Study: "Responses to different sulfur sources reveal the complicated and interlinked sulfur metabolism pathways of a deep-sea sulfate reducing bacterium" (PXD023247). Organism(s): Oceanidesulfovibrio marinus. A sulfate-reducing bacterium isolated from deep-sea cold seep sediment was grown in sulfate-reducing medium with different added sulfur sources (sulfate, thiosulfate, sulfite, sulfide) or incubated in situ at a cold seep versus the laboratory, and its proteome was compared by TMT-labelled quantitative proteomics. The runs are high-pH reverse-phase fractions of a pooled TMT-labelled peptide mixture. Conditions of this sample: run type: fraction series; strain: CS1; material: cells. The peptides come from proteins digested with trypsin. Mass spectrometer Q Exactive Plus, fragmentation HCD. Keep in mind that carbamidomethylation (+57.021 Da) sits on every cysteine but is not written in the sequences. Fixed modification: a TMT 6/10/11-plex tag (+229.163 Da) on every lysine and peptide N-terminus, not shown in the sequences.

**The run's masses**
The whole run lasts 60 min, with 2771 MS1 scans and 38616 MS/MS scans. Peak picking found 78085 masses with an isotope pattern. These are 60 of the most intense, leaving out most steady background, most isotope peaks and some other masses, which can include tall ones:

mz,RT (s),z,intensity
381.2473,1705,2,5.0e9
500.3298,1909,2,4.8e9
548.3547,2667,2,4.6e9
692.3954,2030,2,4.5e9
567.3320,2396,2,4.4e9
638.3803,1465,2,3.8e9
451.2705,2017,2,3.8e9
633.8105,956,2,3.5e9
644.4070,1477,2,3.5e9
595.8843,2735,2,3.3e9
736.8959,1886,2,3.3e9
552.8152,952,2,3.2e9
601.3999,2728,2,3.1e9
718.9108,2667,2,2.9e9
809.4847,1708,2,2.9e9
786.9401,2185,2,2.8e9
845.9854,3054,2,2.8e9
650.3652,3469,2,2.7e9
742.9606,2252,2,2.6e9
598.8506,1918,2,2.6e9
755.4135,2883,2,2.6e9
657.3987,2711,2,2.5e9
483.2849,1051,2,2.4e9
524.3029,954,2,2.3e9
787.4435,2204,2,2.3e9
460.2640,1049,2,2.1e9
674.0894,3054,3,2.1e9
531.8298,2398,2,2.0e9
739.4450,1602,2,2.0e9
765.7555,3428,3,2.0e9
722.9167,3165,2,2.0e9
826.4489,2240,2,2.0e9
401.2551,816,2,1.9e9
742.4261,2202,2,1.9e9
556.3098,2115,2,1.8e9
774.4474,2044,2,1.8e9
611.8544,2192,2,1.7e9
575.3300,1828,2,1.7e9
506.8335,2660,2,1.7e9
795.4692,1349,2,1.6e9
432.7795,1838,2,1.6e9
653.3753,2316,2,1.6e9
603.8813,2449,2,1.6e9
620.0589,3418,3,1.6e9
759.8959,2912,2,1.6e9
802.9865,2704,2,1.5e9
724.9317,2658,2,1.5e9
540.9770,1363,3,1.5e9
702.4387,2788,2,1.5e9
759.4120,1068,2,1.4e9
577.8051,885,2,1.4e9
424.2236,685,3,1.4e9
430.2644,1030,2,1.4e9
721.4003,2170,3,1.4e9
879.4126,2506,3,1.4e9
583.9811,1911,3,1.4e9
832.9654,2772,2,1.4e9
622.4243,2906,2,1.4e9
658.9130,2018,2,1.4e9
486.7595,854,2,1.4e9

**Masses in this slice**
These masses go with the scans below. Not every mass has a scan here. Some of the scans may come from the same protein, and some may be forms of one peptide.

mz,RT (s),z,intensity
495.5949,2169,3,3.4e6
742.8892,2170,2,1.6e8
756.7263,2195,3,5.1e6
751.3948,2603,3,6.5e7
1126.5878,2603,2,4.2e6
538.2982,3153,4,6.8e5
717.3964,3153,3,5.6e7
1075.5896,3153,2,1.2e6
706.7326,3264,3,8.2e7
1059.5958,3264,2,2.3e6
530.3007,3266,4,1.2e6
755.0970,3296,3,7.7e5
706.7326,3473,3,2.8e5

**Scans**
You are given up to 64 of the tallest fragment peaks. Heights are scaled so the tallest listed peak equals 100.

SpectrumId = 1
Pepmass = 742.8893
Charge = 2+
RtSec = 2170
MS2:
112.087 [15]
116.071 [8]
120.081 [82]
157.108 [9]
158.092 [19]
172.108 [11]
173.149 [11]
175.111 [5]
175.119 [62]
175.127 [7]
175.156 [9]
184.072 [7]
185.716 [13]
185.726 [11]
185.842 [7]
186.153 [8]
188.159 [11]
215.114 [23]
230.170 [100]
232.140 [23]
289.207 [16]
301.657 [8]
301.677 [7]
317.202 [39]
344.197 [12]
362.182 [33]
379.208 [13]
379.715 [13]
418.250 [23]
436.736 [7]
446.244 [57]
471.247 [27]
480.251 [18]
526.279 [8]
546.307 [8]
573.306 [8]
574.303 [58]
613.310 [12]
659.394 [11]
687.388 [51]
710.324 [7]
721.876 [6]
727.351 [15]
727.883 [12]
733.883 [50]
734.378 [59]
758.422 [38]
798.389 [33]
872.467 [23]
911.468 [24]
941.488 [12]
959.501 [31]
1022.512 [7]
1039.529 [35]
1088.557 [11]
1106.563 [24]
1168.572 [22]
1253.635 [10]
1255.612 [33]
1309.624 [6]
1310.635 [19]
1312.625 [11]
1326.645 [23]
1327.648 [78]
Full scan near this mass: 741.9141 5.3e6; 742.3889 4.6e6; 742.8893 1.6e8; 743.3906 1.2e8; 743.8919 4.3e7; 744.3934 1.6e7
Peaks accounted for:
  112.087 immonium R-NH3
  120.081 immonium F
  157.108 y1-H2O
  158.092 y1-NH3
  175.119 y1
  215.114 y2-NH3
  230.170 tag ion
  232.140 y2
  289.207 a1
  317.202 b1
  362.182 y3-NH3
  379.208 y3
  418.250 a2
  446.244 b2
  526.279 y4
  546.307 a3
  574.303 b3
  613.310 y5
  659.394 a4
  687.388 b4
  710.324 y6-NH3
  727.351 y6
  733.883 prec-H2O^2+
  734.378 prec-NH3^2+
  758.422 b5
  798.389 y7
  872.467 b6
  911.468 y8
  941.488 b7-H2O
  959.501 b7
  1022.512 y9-NH3
  1039.529 y9
  1088.557 b8-H2O
  1106.563 b8
  1168.572 y10
  1253.635 b9
Possible sequences: {"SEQIANSFFGR": "secure, 99%"}
Protein: Ferrous iron transport protein B (feoB, A0ABX6NLI3)

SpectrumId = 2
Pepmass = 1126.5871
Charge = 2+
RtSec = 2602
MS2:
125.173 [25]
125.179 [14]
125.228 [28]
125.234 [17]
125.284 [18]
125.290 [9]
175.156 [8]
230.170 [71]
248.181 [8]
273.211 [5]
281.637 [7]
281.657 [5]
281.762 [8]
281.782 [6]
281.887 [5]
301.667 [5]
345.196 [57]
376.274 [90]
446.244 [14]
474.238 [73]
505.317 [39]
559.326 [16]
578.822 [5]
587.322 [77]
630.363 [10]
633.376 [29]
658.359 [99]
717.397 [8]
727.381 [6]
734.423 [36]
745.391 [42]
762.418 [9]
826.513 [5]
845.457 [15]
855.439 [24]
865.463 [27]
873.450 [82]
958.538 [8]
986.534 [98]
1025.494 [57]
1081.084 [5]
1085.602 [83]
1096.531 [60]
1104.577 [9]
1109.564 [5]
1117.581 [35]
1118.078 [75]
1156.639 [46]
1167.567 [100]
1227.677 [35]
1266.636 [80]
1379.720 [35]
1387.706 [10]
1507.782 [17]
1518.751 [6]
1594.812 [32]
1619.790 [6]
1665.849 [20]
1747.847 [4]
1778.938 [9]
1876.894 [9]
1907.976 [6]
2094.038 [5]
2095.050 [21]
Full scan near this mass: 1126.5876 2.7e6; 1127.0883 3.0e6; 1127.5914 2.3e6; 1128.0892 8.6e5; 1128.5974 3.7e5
Peaks accounted for:
  230.170 tag ion
  345.196 b1
  376.274 y1
  446.244 a2
  474.238 b2
  505.317 y2
  559.326 a3
  587.322 b3
  630.363 a4
  633.376 y3
  658.359 b4
  717.397 y4-NH3
  727.381 b5-H2O
  734.423 y4
  745.391 b5
  845.457 a6
  855.439 b6-H2O
  865.463 y5
  873.450 b6
  958.538 a7
  986.534 b7
  1025.494 y6
  1085.602 b8
  1096.531 y7
  1117.581 prec-H2O^2+
  1118.078 prec-NH3^2+
  1156.639 b9
  1167.567 y8
  1227.677 b10
  1266.636 y9
  1379.720 y10
  1387.706 b11
  1507.782 y11
  1518.751 b12
  1594.812 y12
  1619.790 b13
  1665.849 y13
  1747.847 b14
  1778.938 y14
  1876.894 b15
  1907.976 y15
Possible sequences: {"DELASQIVAACMTQEK": "secure, 99%"}
Protein: Ferrous iron transport protein B (feoB, A0ABX6NLI3)

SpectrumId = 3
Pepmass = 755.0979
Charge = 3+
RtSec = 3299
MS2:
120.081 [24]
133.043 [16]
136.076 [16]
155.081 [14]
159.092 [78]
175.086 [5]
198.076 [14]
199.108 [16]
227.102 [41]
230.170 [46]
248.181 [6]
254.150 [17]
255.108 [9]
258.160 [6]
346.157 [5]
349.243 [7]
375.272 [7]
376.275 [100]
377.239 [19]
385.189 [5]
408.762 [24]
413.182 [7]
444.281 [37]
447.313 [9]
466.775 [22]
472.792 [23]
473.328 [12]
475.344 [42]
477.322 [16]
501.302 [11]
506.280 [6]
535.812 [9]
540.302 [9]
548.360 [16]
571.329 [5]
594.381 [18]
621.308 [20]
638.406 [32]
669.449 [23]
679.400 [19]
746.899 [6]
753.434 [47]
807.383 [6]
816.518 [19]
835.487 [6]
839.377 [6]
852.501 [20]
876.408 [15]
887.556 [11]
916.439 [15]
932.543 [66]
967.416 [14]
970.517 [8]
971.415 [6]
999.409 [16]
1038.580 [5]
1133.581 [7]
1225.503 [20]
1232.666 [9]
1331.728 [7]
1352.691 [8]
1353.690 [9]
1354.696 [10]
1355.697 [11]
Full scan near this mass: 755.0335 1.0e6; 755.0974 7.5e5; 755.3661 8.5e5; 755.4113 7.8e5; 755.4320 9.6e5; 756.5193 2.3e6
Peaks accounted for:
  120.081 immonium F
  133.043 immonium C(cam)
  230.170 tag ion
  254.150 internal-VPG
  376.275 y1
  385.189 internal-PGVM
  466.775 y7^2+
  477.322 y2
  548.360 y3
  669.449 b5
  679.400 y4
  816.518 b6
  835.487 y6
  887.556 b7
  932.543 y7
  1232.666 b11
  1331.728 b12
Possible sequences: {"ILGGVFAGGCAVPGVMATK": "secure, 99%"}
Protein: Ferrous iron transport protein B (feoB, A0ABX6NLI3)

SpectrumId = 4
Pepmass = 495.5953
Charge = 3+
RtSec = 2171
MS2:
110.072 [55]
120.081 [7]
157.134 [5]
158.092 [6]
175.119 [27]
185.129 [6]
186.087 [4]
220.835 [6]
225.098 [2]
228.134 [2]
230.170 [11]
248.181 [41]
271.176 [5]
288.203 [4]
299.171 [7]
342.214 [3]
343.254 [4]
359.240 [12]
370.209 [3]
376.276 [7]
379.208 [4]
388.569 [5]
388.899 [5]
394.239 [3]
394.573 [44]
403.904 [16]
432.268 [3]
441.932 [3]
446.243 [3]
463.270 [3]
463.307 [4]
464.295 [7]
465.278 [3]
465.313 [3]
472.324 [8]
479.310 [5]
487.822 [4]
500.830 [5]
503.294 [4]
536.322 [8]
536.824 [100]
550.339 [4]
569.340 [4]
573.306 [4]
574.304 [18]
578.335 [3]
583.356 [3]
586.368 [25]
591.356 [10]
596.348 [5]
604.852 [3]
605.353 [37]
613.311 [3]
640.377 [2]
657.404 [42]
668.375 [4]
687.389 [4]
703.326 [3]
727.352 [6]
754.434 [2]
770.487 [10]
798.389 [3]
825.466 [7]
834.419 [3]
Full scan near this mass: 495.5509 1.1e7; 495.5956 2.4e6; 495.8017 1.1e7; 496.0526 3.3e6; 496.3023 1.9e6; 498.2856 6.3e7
Same neutral mass as scan 1, in a different charge state and at about the same time. The peaks in common include that scan's b2, b3, b4, y1, y3, y5, y6 and y7.
Peaks accounted for:
  120.081 immonium F
  158.092 y1-NH3
  175.119 y1
  230.170 tag ion
  379.208 y3
  446.243 b2
  574.304 b3
  613.311 y5
  687.389 b4
  727.352 y6
  798.389 y7
Possible sequences: {"SEQIANSFFGR": "probable, 90%"}
Protein: Ferrous iron transport protein B (feoB, A0ABX6NLI3)

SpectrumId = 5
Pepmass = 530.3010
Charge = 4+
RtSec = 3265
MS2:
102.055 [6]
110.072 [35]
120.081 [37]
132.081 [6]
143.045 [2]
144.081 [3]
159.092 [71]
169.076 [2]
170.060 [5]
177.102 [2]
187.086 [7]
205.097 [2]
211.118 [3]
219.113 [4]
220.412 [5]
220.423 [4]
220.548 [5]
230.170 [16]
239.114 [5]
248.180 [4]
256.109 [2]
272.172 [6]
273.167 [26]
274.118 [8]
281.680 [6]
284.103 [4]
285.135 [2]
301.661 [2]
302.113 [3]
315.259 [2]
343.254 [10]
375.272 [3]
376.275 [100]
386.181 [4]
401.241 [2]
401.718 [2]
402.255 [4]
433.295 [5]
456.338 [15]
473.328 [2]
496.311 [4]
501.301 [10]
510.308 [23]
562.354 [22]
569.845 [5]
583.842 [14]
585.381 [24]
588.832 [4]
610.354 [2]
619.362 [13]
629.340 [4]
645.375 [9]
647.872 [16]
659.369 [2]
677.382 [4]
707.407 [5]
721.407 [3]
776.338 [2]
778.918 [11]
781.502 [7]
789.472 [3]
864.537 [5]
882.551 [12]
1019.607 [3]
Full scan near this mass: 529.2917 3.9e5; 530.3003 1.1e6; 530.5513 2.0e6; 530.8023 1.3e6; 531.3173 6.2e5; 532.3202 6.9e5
Peaks accounted for:
  102.055 immonium E
  110.072 immonium H
  120.081 immonium F
  159.092 immonium W
  177.102 internal-GF-CO
  205.097 internal-GF
  211.118 internal-TH-CO
  219.113 internal-FA
  230.170 tag ion
  239.114 internal-TH
  273.167 y2-NH3^2+
  274.118 internal-DW-CO
  281.680 y2^2+
  285.135 internal-HF
  302.113 internal-DW
  315.259 a1
  343.254 b1
  376.275 y1
  386.181 internal-THF
  456.338 b2
  501.301 b7-H2O^2+
  510.308 b7^2+
  562.354 y2
  583.842 b8^2+
  585.381 b3
  610.354 b9-H2O^2+
  619.362 b9^2+
  647.872 b10^2+
  659.369 y3-H2O
  677.382 y3
  721.407 b11^2+
  778.918 b12^2+
  781.502 b5
  864.537 b6-H2O
  882.551 b6
  1019.607 b7
Possible sequences: {"LLEPVTHFAGFDWK": "secure, 99%"}
Protein: Ferrous iron transport protein B (feoB, A0ABX6NLI3)

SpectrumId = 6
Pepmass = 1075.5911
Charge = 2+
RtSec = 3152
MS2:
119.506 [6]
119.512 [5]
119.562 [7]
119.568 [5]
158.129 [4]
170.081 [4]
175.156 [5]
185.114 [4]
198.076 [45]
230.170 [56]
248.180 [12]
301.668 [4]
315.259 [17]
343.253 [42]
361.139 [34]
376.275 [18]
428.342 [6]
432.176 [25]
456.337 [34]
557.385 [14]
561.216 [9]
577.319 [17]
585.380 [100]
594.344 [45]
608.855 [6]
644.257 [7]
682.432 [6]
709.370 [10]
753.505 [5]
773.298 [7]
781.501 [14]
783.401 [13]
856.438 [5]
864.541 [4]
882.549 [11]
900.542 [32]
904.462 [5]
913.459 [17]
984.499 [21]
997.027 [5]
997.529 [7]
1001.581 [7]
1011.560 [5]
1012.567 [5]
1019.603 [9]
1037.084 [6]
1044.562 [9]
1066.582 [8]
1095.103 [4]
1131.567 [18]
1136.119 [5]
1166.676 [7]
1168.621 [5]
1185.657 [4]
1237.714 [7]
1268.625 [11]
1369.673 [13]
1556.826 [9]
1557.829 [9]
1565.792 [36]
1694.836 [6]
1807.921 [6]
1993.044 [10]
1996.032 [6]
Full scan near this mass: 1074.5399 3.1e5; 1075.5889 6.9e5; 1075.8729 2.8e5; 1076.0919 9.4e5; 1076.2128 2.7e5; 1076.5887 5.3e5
Relative to scan 5, this peptide measures about 31.99 Da heavier. Shared peaks include scan 5's b1, b2, b3, b5, b6, b7 and y1. Moved by the same mass: that scan's y2 to 594.344, y3 to 709.370.
Peaks accounted for:
  230.170 tag ion
  315.259 a1
  343.253 b1
  376.275 y1
  428.342 a2
  456.337 b2
  557.385 a3
  577.319 y2-NH3
  585.380 b3
  594.344 y2
  682.432 b4
  709.370 y3
  753.505 a5
  781.501 b5
  783.401 y11^2+
  856.438 y4
  864.541 b6-H2O
  882.549 b6
  904.462 y13^2+
  913.459 y5
  984.499 y6
  1019.603 b7
  1066.582 prec-H2O^2+
  1131.567 y7
  1166.676 b8
  1237.714 b9
  1268.625 y8
  1369.673 y9
  1556.826 b12
  1557.829 b12 iso1
  1565.792 y11
  1694.836 y12
  1807.921 y13
Possible sequences: {"LLEPVTHFAGFDW(diox)K": "probable, 90%"}
Protein: Ferrous iron transport protein B (feoB, A0ABX6NLI3)

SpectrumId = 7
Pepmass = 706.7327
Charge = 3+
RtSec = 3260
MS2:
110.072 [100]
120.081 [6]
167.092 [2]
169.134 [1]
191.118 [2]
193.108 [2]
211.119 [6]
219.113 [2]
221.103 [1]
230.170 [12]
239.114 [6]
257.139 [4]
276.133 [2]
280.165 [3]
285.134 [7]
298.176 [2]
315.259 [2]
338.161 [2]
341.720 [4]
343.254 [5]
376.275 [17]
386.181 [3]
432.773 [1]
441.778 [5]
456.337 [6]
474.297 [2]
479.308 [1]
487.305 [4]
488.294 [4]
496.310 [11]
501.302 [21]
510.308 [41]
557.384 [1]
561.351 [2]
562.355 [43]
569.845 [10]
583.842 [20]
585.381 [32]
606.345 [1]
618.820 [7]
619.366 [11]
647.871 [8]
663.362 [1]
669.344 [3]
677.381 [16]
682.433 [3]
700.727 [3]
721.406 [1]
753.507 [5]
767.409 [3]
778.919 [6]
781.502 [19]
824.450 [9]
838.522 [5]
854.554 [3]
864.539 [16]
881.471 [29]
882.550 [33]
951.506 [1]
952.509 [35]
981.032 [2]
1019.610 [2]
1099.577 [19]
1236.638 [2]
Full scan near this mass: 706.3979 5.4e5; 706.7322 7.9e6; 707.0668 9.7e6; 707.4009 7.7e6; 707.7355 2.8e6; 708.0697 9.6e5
The same neutral mass as scan 5, in a different charge state and at about the same time. Shared peaks include that scan's b8^2+, b9^2+, b10^2+, b11^2+, b12^2+, y1, y2 and y3.
Peaks accounted for:
  110.072 immonium H
  120.081 immonium F
  191.118 internal-FA-CO
  211.119 internal-TH-CO
  219.113 internal-FA
  221.103 internal-TH-H2O
  230.170 tag ion
  239.114 internal-TH
  257.139 internal-HF-CO
  276.133 internal-FAG
  280.165 internal-PVT-H2O
  285.134 internal-HF
  298.176 internal-PVT
  315.259 a1
  343.254 b1
  376.275 y1
  386.181 internal-THF
  456.337 b2
  501.302 b7-H2O^2+
  510.308 b7^2+
  557.384 a3
  562.355 y2
  583.842 b8^2+
  585.381 b3
  618.820 y8^2+
  619.366 b9^2+
  647.871 b10^2+
  669.344 y9^2+
  677.381 y3
  682.433 b4
  700.727 prec-H2O^3+
  721.406 b11^2+
  753.507 a5
  767.409 y11^2+
  778.919 b12^2+
  781.502 b5
  824.450 y4
  854.554 a6
  864.539 b6-H2O
  881.471 y5
  882.550 b6
  952.509 y6
  1019.610 b7
  1099.577 y7
  1236.638 y8
Possible sequences: {"LLEPVTHFAGFDWK": "secure, 99%"}
Protein: Ferrous iron transport protein B (feoB, A0ABX6NLI3)

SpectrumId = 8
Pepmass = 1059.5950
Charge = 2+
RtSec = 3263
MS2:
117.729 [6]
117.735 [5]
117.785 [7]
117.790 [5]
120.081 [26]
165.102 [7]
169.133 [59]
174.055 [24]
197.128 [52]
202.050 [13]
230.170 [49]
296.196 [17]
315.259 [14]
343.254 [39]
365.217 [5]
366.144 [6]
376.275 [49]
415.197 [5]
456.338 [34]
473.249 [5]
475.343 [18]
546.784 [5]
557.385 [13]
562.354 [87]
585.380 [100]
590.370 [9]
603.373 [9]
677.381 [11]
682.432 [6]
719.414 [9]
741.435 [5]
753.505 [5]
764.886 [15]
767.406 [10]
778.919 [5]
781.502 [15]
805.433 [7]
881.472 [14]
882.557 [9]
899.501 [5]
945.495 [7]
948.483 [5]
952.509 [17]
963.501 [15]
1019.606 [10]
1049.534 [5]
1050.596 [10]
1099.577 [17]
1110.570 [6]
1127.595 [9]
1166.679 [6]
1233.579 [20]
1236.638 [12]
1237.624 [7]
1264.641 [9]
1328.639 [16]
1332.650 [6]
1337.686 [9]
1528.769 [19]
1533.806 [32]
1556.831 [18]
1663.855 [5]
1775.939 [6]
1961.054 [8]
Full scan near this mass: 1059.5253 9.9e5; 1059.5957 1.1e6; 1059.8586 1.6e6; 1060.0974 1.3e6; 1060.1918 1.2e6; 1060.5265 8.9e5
Same neutral mass as scan 5, at another charge and at about the same time. The peaks in common include scan 5's b3, b5, b6, b7, b12^2+, y1, y2 and y3.
Peaks accounted for:
  120.081 immonium F
  169.133 internal-PV-CO
  197.128 internal-PV
  230.170 tag ion
  315.259 a1
  343.254 b1
  376.275 y1
  456.338 b2
  557.385 a3
  562.354 y2
  585.380 b3
  677.381 y3
  682.432 b4
  753.505 a5
  767.406 y11^2+
  778.919 b12^2+
  781.502 b5
  881.472 y5
  882.557 b6
  952.509 y6
  1019.606 b7
  1050.596 prec-H2O^2+
  1099.577 y7
  1166.679 b8
  1236.638 y8
  1337.686 y9
  1533.806 y11
  1556.831 b12
  1775.939 y13
Possible sequences: {"LLEPVTHFAGFDWK": "secure, 99%"}
Protein: Ferrous iron transport protein B (feoB, A0ABX6NLI3)

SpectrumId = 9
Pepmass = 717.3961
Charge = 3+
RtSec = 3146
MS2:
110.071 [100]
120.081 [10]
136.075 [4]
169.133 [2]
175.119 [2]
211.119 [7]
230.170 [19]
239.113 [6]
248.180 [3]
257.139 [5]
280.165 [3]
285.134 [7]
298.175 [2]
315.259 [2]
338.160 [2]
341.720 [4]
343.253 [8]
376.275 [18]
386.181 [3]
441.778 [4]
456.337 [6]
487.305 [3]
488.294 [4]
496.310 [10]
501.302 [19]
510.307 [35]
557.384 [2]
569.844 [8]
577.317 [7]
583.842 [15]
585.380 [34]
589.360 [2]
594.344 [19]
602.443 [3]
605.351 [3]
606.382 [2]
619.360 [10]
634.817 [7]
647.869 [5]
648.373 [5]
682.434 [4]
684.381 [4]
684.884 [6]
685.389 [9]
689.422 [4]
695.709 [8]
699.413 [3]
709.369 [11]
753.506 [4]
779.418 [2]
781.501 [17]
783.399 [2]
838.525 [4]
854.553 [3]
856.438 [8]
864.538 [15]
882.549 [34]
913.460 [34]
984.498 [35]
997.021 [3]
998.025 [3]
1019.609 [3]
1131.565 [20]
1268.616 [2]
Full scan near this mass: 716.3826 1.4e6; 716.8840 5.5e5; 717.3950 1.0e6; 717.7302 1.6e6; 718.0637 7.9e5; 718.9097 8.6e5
Same neutral mass as scan 6, in a different charge state and at about the same time. Shared peaks include that scan's y2, y3, y4, y5, y6, y7, y8 and y11^2+.
Peaks accounted for:
  110.071 immonium H
  120.081 immonium F
  211.119 internal-TH-CO
  230.170 tag ion
  239.113 internal-TH
  257.139 internal-HF-CO
  280.165 internal-PVT-H2O
  285.134 internal-HF
  298.175 internal-PVT
  315.259 a1
  343.253 b1
  376.275 y1
  386.181 internal-THF
  456.337 b2
  501.302 b7-H2O^2+
  510.307 b7^2+
  557.384 a3
  577.317 y2-NH3
  583.842 b8^2+
  585.380 b3
  594.344 y2
  619.360 b9^2+
  634.817 y8^2+
  647.869 b10^2+
  648.373 b10^2+ iso1
  682.434 b4
  709.369 y3
  753.506 a5
  781.501 b5
  783.399 y11^2+
  854.553 a6
  856.438 y4
  864.538 b6-H2O
  882.549 b6
  913.460 y5
  984.498 y6
  1019.609 b7
  1131.565 y7
  1268.616 y8
Possible sequences: {"LLEPVTHFAGFDW(diox)K": "probable, 90%"}
Protein: Ferrous iron transport protein B (feoB, A0ABX6NLI3)

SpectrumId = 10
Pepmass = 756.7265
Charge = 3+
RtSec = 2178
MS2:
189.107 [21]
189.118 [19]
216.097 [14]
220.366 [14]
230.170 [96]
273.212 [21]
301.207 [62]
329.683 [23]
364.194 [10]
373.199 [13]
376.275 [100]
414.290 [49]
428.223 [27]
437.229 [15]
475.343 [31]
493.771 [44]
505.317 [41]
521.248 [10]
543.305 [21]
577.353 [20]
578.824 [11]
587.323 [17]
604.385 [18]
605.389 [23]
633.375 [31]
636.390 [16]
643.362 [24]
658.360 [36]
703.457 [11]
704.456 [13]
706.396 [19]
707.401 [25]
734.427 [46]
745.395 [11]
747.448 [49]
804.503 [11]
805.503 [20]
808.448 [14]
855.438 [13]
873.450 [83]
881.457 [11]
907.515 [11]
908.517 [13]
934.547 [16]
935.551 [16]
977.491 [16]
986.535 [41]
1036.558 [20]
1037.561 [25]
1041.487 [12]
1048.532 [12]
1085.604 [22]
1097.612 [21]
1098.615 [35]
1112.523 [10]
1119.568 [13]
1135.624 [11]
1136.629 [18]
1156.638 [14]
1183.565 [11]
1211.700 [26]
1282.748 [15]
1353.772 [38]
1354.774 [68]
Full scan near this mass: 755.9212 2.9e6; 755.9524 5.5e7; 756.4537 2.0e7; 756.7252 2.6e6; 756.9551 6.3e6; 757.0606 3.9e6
Relative to scan 2, this peptide measures about 16.00 Da heavier. Recurring here: that scan's b6, b7, b8, b9, y1, y2, y3 and y4. Moved by the same mass: scan 2's y5 to 881.457, y6 to 1041.487, y7 to 1112.523, y8 to 1183.565.
Peaks accounted for:
  230.170 tag ion
  376.275 y1
  505.317 y2
  521.248 y6^2+
  587.323 b3
  633.375 y3
  658.360 b4
  734.427 y4
  745.395 b5
  855.438 b6-H2O
  873.450 b6
  881.457 y5
  977.491 y6-CH4SO
  986.535 b7
  1041.487 y6
  1048.532 y7-CH4SO
  1085.604 b8
  1112.523 y7
  1119.568 y8-CH4SO
  1156.638 b9
  1183.565 y8
Possible sequences: {"DELASQIVAACM(ox)TQEK": "secure, 99%"}
Protein: Ferrous iron transport protein B (feoB, A0ABX6NLI3)
Further peaks fit a co-eluting peptide: ALYETVEVK, 2+, precursor 755.45. Ions: b2 414.290, y2 475.343, b3 577.353, y3 604.385, y4 703.457, b4 706.396, y5 804.503

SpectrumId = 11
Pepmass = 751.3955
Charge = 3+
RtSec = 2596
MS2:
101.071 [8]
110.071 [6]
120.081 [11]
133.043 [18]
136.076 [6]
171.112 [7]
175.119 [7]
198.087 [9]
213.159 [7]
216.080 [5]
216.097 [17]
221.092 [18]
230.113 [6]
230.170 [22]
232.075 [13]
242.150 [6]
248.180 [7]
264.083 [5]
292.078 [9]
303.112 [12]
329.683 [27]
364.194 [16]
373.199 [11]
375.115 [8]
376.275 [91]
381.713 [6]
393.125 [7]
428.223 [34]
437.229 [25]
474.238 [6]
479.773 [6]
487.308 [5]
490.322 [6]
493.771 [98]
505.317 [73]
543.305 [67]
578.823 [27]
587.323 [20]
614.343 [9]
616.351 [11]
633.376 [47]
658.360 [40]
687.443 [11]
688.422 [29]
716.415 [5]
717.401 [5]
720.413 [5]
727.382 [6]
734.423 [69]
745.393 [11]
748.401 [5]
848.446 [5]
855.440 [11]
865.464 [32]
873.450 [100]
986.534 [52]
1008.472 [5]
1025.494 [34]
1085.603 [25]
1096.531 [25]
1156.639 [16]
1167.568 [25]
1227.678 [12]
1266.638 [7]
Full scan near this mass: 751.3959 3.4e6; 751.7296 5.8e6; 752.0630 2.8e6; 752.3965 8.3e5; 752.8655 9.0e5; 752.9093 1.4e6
Same neutral mass as scan 2, at another charge and at about the same time. The peaks in common include scan 2's y2, y3, y4, y5, y6, y7, y8 and y9.
Peaks accounted for:
  101.071 immonium Q
  133.043 immonium C(cam)
  171.112 internal-VA
  198.087 internal-SQ-H2O
  213.159 internal-IV
  216.097 internal-SQ
  230.113 internal-TQ
  230.170 tag ion
  232.075 internal-AC
  242.150 internal-QI
  264.083 internal-CM-CO
  292.078 internal-CM
  303.112 internal-AAC
  375.115 internal-CMT-H2O
  376.275 y1
  393.125 internal-CMT
  474.238 b2
  487.308 y2-H2O
  505.317 y2
  587.323 b3
  616.351 y3-NH3
  633.376 y3
  658.360 b4
  716.415 y4-H2O
  717.401 y4-NH3
  727.382 b5-H2O
  734.423 y4
  745.393 b5
  855.440 b6-H2O
  865.464 y5
  873.450 b6
  986.534 b7
  1008.472 y6-NH3
  1025.494 y6
  1085.603 b8
  1096.531 y7
  1156.639 b9
  1167.568 y8
  1227.678 b10
  1266.638 y9
Possible sequences: {"DELASQIVAACMTQEK": "secure, 99%"}
Protein: Ferrous iron transport protein B (feoB, A0ABX6NLI3)

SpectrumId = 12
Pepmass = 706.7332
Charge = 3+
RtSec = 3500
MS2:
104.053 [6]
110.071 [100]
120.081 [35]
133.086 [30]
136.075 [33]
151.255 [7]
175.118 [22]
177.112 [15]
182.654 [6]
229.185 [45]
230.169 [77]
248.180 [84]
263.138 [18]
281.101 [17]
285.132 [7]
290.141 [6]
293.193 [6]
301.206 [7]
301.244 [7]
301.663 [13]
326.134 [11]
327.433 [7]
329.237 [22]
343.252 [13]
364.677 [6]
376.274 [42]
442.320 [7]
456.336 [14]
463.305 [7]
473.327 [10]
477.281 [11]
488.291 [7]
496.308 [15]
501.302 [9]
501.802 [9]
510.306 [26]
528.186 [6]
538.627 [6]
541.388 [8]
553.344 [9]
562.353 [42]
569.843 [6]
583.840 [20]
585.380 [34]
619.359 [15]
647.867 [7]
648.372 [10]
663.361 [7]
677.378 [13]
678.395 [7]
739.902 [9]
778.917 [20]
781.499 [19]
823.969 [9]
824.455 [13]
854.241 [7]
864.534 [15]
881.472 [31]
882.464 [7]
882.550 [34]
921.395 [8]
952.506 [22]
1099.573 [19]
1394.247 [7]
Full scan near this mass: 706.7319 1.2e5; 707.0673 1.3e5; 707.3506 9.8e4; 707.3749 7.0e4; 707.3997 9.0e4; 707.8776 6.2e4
The same precursor as scan 7, but 4 min later. Recurring here: scan 7's b12^2+, y1, y2, y3, y4, y5, y6 and y7.
Peaks accounted for:
  110.071 immonium H
  120.081 immonium F
  230.169 tag ion
  285.132 internal-HF
  343.252 b1
  376.274 y1
  456.336 b2
  501.302 b7-H2O^2+
  501.802 b7-H2O^2+ iso1
  510.306 b7^2+
  562.353 y2
  583.840 b8^2+
  585.380 b3
  619.359 b9^2+
  647.867 b10^2+
  648.372 b10^2+ iso1
  677.378 y3
  778.917 b12^2+
  781.499 b5
  824.455 y4
  864.534 b6-H2O
  881.472 y5
  882.550 b6
  952.506 y6
  1099.573 y7
Possible sequences: {"LLEPVTHFAGFDWK": "secure, 99%"}
Protein: Ferrous iron transport protein B (feoB, A0ABX6NLI3)

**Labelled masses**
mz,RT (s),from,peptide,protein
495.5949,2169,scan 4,SEQIANSFFGR,feoB
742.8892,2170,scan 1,SEQIANSFFGR,feoB
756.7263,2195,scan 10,DELASQIVAACM(ox)TQEK,feoB
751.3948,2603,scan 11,DELASQIVAACMTQEK,feoB
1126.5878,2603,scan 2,DELASQIVAACMTQEK,feoB
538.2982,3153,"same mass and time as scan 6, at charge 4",LLEPVTHFAGFDW(diox)K,feoB
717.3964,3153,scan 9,LLEPVTHFAGFDW(diox)K,feoB
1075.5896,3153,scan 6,LLEPVTHFAGFDW(diox)K,feoB
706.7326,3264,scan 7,LLEPVTHFAGFDWK,feoB
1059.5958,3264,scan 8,LLEPVTHFAGFDWK,feoB
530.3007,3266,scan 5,LLEPVTHFAGFDWK,feoB
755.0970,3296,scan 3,ILGGVFAGGCAVPGVMATK,feoB
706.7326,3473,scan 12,LLEPVTHFAGFDWK,feoB

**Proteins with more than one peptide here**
- Scans 1, 2, 3, 4, 5, 6, 7, 8, 9, 10, 11 and 12: 4 peptides of Ferrous iron transport protein B (feoB, A0ABX6NLI3). These scans cover residues 263-278, 412-430, 661-671 and 675-688 of its 835 residues.